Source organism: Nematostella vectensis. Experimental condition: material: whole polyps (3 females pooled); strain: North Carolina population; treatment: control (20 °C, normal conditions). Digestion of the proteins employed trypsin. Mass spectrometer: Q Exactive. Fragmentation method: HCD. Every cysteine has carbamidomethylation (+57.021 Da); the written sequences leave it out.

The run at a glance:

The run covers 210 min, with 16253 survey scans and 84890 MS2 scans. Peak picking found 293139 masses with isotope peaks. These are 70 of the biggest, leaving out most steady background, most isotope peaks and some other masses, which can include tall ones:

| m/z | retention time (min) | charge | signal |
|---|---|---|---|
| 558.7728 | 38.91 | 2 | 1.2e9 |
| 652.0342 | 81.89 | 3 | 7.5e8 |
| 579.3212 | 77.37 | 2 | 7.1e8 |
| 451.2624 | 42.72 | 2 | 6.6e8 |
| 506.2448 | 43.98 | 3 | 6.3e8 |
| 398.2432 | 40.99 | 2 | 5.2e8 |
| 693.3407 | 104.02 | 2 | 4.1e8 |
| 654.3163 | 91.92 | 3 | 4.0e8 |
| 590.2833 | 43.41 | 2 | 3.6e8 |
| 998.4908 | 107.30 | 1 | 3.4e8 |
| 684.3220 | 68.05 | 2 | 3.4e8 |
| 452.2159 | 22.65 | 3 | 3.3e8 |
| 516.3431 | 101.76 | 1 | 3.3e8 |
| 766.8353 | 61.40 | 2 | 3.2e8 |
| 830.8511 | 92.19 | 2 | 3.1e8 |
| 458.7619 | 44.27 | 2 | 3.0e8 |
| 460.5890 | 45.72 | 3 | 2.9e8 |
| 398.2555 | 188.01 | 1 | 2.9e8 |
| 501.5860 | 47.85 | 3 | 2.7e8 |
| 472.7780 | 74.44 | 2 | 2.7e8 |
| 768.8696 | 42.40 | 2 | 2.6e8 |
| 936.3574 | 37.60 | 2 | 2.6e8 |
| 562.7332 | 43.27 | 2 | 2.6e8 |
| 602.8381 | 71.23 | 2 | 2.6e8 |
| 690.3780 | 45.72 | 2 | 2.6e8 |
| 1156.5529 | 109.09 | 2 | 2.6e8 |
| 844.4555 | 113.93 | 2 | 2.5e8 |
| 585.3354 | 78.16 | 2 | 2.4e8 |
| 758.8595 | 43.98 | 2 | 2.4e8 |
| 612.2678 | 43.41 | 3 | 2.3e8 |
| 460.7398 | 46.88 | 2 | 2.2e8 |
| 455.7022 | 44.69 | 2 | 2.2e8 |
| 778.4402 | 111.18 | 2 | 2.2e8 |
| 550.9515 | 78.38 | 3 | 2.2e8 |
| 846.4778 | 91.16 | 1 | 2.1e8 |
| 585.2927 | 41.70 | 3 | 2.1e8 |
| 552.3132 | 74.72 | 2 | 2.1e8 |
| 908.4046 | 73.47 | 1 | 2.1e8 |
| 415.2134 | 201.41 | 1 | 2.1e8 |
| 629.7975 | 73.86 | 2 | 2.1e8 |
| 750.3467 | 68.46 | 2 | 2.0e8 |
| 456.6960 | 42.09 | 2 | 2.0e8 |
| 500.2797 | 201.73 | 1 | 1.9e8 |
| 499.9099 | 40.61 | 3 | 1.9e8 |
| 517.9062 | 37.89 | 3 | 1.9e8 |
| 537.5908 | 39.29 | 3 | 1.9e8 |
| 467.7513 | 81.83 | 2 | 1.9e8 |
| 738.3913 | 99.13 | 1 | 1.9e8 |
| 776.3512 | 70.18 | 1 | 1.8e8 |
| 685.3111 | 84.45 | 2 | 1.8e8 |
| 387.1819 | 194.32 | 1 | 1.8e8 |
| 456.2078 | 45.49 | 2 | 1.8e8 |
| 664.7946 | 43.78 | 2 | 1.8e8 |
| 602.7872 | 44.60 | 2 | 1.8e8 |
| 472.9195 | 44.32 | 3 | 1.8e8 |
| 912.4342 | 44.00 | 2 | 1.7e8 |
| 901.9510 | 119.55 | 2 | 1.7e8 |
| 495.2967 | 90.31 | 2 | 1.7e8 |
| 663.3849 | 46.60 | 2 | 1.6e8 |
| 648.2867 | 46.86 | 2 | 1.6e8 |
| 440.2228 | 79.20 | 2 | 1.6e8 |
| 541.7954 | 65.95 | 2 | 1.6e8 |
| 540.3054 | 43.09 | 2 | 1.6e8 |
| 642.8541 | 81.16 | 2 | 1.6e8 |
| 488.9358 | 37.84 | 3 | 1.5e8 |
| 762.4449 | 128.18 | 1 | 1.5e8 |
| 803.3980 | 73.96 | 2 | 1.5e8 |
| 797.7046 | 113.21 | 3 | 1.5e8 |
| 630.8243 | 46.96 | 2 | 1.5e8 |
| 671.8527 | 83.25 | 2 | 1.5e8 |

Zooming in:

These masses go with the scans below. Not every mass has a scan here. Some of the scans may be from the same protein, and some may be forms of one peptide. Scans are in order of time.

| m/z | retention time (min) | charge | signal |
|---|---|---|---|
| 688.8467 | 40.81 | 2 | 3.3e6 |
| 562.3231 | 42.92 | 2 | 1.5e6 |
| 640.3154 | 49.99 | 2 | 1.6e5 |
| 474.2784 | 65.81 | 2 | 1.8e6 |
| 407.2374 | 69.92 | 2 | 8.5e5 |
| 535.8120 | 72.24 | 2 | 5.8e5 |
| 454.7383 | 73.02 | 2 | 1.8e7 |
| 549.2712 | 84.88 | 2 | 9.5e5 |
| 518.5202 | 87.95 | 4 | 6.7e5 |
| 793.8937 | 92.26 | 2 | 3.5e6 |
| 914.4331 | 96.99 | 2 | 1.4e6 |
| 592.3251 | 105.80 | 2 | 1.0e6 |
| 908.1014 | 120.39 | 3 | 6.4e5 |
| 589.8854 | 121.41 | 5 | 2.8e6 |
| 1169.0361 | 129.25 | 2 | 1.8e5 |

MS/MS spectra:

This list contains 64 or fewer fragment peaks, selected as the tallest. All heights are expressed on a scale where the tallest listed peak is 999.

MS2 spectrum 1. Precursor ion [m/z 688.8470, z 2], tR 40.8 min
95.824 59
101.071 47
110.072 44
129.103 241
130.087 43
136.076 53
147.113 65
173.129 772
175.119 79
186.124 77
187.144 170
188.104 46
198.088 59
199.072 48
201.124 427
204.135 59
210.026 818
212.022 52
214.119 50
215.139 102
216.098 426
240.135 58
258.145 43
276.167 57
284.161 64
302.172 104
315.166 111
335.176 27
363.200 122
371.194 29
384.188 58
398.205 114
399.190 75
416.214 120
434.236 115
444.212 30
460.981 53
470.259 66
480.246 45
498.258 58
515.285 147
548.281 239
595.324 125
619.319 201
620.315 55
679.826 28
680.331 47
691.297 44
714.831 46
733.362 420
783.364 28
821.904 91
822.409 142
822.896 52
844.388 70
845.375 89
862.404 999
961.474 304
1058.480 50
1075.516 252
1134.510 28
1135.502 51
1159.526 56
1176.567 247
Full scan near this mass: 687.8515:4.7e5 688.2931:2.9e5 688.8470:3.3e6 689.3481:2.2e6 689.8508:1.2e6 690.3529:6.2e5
Interpretation: SITNVENANASTR
How sure: 0.99
Protein: Band 7 domain-containing protein (NEMVEDRAFT_v1g164373, A7RZ15)
Fragment annotation:
173.129 a2
175.119 y1
186.124 NV-CO internal
187.144 IT-CO internal
188.104 TN-CO internal
198.088 TN-H2O internal
201.124 b2
214.119 NV internal
215.139 IT internal
216.098 TN internal
276.167 y2
284.161 b3-H2O
302.172 b3
315.166 TNV internal
363.200 y3
398.205 b4-H2O
399.190 b4-NH3
416.214 b4
434.236 y4
444.212 TNVE internal
498.258 b5-NH3
515.285 b5
548.281 y5
619.319 y6
680.331 parent-NH3 2+
733.362 y7
844.388 y8-H2O
845.375 y8-NH3
862.404 y8
961.474 y9
1075.516 y10
1176.567 y11

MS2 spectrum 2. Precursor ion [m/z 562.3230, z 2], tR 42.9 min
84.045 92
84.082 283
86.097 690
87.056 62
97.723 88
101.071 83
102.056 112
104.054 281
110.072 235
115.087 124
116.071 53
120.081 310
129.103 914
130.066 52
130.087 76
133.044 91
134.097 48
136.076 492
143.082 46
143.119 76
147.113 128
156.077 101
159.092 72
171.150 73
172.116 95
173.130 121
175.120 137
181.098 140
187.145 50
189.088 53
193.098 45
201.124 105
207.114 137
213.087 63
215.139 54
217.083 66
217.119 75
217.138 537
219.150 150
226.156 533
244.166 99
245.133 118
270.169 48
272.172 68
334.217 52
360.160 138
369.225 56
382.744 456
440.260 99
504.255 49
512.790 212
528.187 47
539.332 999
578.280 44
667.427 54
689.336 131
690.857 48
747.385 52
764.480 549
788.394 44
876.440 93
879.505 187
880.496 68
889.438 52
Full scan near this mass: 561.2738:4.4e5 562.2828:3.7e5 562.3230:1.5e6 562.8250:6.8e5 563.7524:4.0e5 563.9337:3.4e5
Interpretation: MIDPKPAVPR
How sure: 0.99
Protein: RRM domain-containing protein (NEMVEDRAFT_v1g129799, A7SSE1)
Fragment annotation:
84.082 imm(K-NH3)
86.097 imm(L/I)
104.054 imm(M)
175.120 y1
213.087 DP internal
217.138 a2
226.156 PK internal
245.133 b2
270.169 y5 2+
272.172 y2
334.217 y6 2+
360.160 b3
382.744 y7 2+
440.260 y8 2+
539.332 y5
667.427 y6
764.480 y7
879.505 y8

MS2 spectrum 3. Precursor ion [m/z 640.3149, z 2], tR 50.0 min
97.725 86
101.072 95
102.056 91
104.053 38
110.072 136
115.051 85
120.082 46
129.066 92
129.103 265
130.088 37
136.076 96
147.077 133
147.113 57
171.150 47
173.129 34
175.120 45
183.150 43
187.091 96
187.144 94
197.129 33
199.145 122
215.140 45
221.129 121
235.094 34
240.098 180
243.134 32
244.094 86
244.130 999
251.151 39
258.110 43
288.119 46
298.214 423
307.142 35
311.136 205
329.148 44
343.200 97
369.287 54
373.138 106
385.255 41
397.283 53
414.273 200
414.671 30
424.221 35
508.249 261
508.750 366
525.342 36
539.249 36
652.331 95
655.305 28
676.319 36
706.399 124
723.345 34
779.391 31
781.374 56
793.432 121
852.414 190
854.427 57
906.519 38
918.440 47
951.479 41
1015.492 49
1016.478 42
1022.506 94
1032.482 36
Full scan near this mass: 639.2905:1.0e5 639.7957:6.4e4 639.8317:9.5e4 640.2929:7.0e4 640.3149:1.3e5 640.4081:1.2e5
Interpretation: EQAVAEIDNYK
How sure: 0.99
Protein: V-type proton ATPase subunit G (NEMVEDRAFT_v1g191954, A7SP62)
Fragment annotation:
101.072 imm(Q)
102.056 a1
129.103 y1-H2O
130.088 y1-NH3
136.076 imm(Y)
147.113 y1
240.098 b2-H2O
258.110 b2
311.136 b3-H2O
329.148 b3
424.221 y3
539.249 y4
652.331 y5
781.374 y6
852.414 y7
951.479 y8
1022.506 y9

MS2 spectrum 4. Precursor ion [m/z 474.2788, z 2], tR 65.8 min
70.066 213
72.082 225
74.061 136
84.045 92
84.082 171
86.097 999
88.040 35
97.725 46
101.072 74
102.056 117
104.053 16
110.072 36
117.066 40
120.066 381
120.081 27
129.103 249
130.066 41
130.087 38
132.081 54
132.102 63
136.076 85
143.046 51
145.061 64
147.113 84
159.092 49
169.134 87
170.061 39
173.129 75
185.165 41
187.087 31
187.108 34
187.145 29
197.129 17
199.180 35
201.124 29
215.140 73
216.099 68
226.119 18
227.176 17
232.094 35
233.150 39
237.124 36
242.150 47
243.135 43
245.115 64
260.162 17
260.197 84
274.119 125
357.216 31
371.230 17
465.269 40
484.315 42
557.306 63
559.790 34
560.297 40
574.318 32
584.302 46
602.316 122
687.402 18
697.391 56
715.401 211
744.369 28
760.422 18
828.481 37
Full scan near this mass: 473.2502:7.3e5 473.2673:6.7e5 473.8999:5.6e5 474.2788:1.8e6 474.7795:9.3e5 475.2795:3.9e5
Interpretation: not identified

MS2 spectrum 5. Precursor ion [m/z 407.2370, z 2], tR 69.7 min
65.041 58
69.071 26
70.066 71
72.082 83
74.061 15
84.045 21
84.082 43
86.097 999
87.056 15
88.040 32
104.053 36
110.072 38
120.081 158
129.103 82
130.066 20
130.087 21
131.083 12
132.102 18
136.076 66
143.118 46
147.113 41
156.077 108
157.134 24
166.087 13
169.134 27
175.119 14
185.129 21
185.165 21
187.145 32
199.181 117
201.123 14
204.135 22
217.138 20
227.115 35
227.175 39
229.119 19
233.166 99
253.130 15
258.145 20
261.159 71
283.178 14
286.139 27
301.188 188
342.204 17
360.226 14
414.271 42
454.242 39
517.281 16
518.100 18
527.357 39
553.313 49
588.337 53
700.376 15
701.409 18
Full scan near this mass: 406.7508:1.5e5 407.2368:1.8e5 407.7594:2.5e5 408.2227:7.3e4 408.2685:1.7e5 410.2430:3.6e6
Interpretation: IFVGGLAH
How sure: 0.55
Protein: RRM domain-containing protein (NEMVEDRAFT_v1g129799, A7SSE1), if the peptide is right
Fragment annotation:
72.082 imm(V)
86.097 imm(L/I)
110.072 imm(H)
120.081 imm(F)
156.077 y1
157.134 LA-CO internal
185.129 LA internal
227.115 y2
233.166 a2
261.159 b2
360.226 b3
454.242 y5
553.313 y6
700.376 y7

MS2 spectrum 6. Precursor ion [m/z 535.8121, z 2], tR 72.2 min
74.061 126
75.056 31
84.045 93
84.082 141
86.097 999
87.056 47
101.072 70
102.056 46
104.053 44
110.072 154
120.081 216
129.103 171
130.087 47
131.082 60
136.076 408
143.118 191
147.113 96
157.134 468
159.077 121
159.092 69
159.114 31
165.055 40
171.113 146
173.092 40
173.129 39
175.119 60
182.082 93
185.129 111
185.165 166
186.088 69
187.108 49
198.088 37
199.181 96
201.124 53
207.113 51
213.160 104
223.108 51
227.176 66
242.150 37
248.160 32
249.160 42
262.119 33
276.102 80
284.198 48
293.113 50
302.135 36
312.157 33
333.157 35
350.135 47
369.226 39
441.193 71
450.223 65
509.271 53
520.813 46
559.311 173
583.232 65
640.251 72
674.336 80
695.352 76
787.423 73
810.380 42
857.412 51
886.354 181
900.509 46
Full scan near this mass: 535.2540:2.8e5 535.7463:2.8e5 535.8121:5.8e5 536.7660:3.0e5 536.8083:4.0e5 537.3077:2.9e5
Interpretation: AVIIDPVDTK
How sure: 0.99
Protein: Persulfide dioxygenase ETHE1, mitochondrial (NEMVEDRAFT_v1g42493, A7T2J2)
Fragment annotation:
74.061 imm(T)
84.082 imm(K-NH3)
86.097 imm(L/I)
129.103 y1-H2O
130.087 y1-NH3
143.118 a2
147.113 y1
171.113 b2
248.160 y2
284.198 b3
312.157 DPV internal
559.311 y5
674.336 y6
787.423 y7
900.509 y8

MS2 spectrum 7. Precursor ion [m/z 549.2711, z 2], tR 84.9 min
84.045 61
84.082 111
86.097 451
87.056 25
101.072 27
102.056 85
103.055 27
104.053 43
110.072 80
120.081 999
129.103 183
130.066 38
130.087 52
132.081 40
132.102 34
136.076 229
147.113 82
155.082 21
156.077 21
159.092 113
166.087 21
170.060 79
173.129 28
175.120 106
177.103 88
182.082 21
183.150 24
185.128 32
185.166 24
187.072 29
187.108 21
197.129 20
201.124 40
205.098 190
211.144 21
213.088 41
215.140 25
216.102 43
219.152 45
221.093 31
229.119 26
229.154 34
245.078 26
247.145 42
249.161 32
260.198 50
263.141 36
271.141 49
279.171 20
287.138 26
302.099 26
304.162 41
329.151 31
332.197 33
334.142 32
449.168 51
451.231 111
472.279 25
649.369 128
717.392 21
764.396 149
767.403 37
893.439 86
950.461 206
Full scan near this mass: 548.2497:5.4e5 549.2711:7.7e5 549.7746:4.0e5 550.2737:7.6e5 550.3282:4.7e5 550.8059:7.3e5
Interpretation: FGEDVVFER
How sure: 0.99
Protein: Peptidase S49 domain-containing protein (NEMVEDRAFT_v1g218112, A7SVI5)
Fragment annotation:
84.045 imm(E-H2O)
102.056 imm(E)
120.081 imm(F)
175.120 y1
177.103 a2
187.072 GE internal
205.098 b2
219.152 VF-CO internal
245.078 ED internal
247.145 VF internal
287.138 y2-NH3
302.099 GED internal
304.162 y2
334.142 b3
449.168 b4
451.231 y3
649.369 y5
764.396 y6
893.439 y7
950.461 y8

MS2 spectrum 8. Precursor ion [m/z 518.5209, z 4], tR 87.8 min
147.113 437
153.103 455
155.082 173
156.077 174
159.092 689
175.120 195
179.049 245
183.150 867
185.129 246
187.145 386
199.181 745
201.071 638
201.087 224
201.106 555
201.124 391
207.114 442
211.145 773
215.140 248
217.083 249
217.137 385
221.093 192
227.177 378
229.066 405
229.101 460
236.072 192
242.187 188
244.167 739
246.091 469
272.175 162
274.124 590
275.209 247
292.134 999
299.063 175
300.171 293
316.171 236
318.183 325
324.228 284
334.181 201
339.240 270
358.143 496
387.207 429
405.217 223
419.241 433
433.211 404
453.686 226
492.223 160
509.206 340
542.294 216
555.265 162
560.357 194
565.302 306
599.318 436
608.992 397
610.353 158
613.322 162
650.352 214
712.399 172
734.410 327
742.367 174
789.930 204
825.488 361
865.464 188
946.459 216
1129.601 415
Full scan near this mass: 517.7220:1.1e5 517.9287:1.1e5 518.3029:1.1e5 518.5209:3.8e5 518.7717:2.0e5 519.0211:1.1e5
Interpretation: MNPMEPLKPEDVEWVKK as its M+1 isotope
How sure: 0.85
Protein: Peptidase S49 domain-containing protein (NEMVEDRAFT_v1g218112, A7SVI5)
Fragment annotation:
147.113 y1
159.092 imm(W)
229.066 b2-NH3
246.091 b2
275.209 y2
560.357 y4
565.302 y9 2+
608.992 y15 3+
734.410 y12 2+
789.930 y13-H2O 2+
1129.601 y9

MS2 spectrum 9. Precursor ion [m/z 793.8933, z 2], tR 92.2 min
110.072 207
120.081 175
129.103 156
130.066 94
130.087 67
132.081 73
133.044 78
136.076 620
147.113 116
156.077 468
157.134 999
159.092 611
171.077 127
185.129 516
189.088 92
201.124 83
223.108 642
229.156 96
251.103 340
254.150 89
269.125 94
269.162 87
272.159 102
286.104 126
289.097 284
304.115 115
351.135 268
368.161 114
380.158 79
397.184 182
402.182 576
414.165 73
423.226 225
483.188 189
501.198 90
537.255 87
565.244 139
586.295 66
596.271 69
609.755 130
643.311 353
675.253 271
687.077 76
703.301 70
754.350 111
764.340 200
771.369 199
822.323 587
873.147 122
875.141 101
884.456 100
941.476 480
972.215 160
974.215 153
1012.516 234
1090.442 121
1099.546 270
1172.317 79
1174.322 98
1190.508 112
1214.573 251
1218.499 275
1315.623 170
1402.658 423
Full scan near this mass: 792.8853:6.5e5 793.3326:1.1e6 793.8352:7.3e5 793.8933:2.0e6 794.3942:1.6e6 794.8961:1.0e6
Interpretation: AISTDSAGLQGYFEK
How sure: 0.99
Protein: RRM domain-containing protein (NEMVEDRAFT_v1g129799, A7SSE1)
Fragment annotation:
120.081 imm(F)
129.103 y1-H2O
130.087 y1-NH3
136.076 imm(Y)
147.113 y1
157.134 a2
171.077 ST-H2O internal
185.129 b2
189.088 ST internal
201.124 IS internal
254.150 b3-H2O
272.159 b3
286.104 STD-H2O internal
304.115 STD internal
368.161 GYF internal
423.226 y3
586.295 y4
643.311 y5
754.350 y6-NH3
771.369 y6
884.456 y7
941.476 y8
1012.516 y9
1099.546 y10
1214.573 y11
1315.623 y12
1402.658 y13

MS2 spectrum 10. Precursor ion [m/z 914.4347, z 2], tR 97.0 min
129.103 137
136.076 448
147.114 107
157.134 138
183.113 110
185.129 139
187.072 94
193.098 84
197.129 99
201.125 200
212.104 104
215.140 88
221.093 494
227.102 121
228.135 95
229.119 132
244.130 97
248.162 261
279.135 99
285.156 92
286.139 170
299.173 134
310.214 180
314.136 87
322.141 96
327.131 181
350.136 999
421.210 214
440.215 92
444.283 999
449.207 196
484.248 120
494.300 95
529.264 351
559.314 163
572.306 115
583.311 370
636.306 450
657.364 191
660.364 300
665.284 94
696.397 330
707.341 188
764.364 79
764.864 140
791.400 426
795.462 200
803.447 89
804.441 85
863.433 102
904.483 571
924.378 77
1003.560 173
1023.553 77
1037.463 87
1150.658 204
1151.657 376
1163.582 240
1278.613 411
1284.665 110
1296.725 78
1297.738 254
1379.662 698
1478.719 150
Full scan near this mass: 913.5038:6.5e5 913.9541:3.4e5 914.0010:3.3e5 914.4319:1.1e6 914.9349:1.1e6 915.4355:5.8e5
Interpretation: YGEVTDCVLMTDPVTK
How sure: 0.99
Protein: RRM domain-containing protein (NEMVEDRAFT_v1g129799, A7SSE1)
Fragment annotation:
129.103 y1-H2O
136.076 imm(Y)
147.114 y1
183.113 VT-H2O internal
187.072 GE internal
193.098 a2
197.129 PV internal
201.125 VT internal
221.093 b2
229.119 EV internal
248.162 y2
286.139 GEV internal
314.136 TDP internal
322.141 a3
350.136 b3
421.210 a4
444.283 y4
449.207 b4
559.314 y5
660.364 y6
665.284 b6
791.400 y7
904.483 y8
924.378 b8
1003.560 y9
1037.463 b9
1163.582 y10
1278.613 y11
1379.662 y12
1478.719 y13

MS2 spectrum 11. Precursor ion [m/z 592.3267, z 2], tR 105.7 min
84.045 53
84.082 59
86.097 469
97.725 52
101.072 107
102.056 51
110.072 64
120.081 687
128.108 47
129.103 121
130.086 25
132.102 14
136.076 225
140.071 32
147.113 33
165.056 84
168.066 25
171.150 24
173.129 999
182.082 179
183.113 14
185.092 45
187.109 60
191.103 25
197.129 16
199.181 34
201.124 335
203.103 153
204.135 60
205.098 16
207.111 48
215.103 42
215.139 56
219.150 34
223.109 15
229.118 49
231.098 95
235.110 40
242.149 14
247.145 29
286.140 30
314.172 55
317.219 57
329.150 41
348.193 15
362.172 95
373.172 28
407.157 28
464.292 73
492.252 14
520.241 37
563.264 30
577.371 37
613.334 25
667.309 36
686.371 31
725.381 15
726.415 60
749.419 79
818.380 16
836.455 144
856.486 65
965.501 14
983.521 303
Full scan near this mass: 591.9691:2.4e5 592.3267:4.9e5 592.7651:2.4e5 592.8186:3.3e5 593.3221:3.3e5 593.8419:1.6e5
Interpretation: TVFSGDIFLGK
How sure: 0.99
Protein: Peptidase S49 domain-containing protein (NEMVEDRAFT_v1g218112, A7SVI5)
Fragment annotation:
84.082 imm(K-NH3)
86.097 imm(L/I)
120.081 imm(F)
129.103 y1-H2O
130.086 y1-NH3
147.113 y1
173.129 a2
183.113 b2-H2O
187.109 y2-NH3
201.124 b2
204.135 y2
219.150 VF-CO internal
229.118 DI internal
235.110 FS internal
247.145 VF internal
286.140 GDI internal
317.219 y3
348.193 b3
373.172 SGDI internal
407.157 FSGD internal
464.292 y4
492.252 b5
577.371 y5
749.419 y7
836.455 y8
983.521 y9

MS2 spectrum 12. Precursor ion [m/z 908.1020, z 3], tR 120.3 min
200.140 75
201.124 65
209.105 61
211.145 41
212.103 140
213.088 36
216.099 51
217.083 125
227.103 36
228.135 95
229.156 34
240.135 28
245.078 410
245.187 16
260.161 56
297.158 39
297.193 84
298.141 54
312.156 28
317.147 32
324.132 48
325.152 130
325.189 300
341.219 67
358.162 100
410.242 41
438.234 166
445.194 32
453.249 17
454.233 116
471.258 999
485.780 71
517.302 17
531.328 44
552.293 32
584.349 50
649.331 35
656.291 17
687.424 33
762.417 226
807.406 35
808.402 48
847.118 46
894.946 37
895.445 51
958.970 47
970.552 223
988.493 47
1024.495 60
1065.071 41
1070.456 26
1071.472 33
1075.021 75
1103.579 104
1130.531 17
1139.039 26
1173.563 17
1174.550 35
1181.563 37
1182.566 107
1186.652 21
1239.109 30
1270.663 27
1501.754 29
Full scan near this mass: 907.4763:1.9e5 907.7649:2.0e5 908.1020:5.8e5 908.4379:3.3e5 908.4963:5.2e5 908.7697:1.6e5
Interpretation: DEISQTMQSSLDEATDPWGVKVER as its M+1 isotope
How sure: 0.90
Protein: Band 7 domain-containing protein (NEMVEDRAFT_v1g164373, A7RZ15)
Fragment annotation:
217.083 a2
245.078 b2
317.147 SQT internal
358.162 b3
445.194 b4
485.780 y8 2+
531.328 y4
656.291 b6-H2O
687.424 y6
894.946 y16 2+
895.445 y16 2+ 13C
958.970 y17 2+
970.552 y8
1024.495 y18 2+
1075.021 y19 2+
1130.531 y20-NH3 2+
1139.039 y20 2+
1173.563 y21-H2O 2+
1182.566 y21 2+
1239.109 y22 2+

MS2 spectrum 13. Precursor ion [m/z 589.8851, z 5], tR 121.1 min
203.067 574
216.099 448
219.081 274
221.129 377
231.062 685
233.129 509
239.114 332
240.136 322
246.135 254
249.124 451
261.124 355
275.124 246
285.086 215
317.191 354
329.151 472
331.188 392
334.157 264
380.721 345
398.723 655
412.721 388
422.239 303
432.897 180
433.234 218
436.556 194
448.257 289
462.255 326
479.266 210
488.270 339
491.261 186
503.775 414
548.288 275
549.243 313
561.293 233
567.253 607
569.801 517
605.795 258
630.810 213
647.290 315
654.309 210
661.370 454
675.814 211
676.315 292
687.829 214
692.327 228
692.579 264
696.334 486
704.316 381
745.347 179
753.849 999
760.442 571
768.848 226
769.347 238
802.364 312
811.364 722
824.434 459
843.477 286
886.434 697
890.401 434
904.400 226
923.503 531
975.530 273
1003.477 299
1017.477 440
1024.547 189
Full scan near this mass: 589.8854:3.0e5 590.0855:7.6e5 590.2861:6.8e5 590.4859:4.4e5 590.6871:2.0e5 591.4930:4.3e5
Interpretation: not identified

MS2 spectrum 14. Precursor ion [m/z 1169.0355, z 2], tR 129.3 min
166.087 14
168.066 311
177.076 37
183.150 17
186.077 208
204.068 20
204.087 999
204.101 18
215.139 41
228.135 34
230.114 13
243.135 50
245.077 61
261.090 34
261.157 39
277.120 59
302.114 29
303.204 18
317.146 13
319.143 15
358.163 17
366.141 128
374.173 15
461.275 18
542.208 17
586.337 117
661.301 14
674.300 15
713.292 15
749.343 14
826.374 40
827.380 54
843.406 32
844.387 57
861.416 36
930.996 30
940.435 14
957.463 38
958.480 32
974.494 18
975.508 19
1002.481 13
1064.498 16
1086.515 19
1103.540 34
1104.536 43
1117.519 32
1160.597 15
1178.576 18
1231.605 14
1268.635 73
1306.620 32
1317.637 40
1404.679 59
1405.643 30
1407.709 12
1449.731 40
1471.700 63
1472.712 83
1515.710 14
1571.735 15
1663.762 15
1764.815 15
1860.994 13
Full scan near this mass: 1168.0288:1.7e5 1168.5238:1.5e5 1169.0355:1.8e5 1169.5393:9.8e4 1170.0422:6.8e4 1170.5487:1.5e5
Interpretation: DEISQTMQSSLDEATDPWGVK
How sure: 0.90
Protein: Band 7 domain-containing protein (NEMVEDRAFT_v1g164373, A7RZ15)
Fragment annotation:
245.077 b2
303.204 y3
358.163 b3
586.337 y5
674.300 b6
1002.481 y9
1117.519 y10
1317.637 y12
1404.679 y13
1515.710 y14-NH3
1663.762 y15
1764.815 y16

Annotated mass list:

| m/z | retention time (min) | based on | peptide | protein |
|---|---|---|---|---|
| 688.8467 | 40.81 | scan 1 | SITNVENANASTR | Band 7 domain-containing protein (A7RZ15) |
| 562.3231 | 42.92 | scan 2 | MIDPKPAVPR | RRM domain-containing protein (A7SSE1) |
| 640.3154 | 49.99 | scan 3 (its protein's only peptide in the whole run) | EQAVAEIDNYK | V-type proton ATPase subunit G (A7SP62) (rests on one peptide) |
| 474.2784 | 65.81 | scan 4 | unknown | - |
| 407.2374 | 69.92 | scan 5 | IFVGGLAH (uncertain) | RRM domain-containing protein (A7SSE1), if the peptide is right |
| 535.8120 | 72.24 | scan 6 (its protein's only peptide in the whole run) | AVIIDPVDTK | Persulfide dioxygenase ETHE1, mitochondrial (A7T2J2) (rests on one peptide) |
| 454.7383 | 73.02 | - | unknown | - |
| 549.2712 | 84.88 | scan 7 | FGEDVVFER | Peptidase S49 domain-containing protein (A7SVI5) |
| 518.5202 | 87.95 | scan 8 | MNPMEPLKPEDVEWVKK as its M+1 isotope | Peptidase S49 domain-containing protein (A7SVI5) |
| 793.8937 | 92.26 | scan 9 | AISTDSAGLQGYFEK | RRM domain-containing protein (A7SSE1) |
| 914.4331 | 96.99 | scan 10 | YGEVTDCVLMTDPVTK | RRM domain-containing protein (A7SSE1) |
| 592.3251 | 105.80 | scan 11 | TVFSGDIFLGK | Peptidase S49 domain-containing protein (A7SVI5) |
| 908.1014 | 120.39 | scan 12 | DEISQTMQSSLDEATDPWGVKVER as its M+1 isotope | Band 7 domain-containing protein (A7RZ15) |
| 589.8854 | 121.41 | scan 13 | unknown | - |
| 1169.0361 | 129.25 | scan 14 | DEISQTMQSSLDEATDPWGVK | Band 7 domain-containing protein (A7RZ15) |

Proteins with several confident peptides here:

- Scans 1, 12 and 14: 3 peptides of Band 7 domain-containing protein (NEMVEDRAFT_v1g164373, A7RZ15). These scans cover residues 131-143 and 167-190 of its 281 residues.
- Scans 2, 9 and 10: 3 peptides of RRM domain-containing protein (NEMVEDRAFT_v1g129799, A7SSE1). These scans cover residues 9-39 and 70-79 of its 164 residues. Scan 5 may belong here too.
- Scans 7, 8 and 11: 3 peptides of Peptidase S49 domain-containing protein (NEMVEDRAFT_v1g218112, A7SVI5). These scans cover residues 320-336, 362-372 and 395-403 of its 445 residues.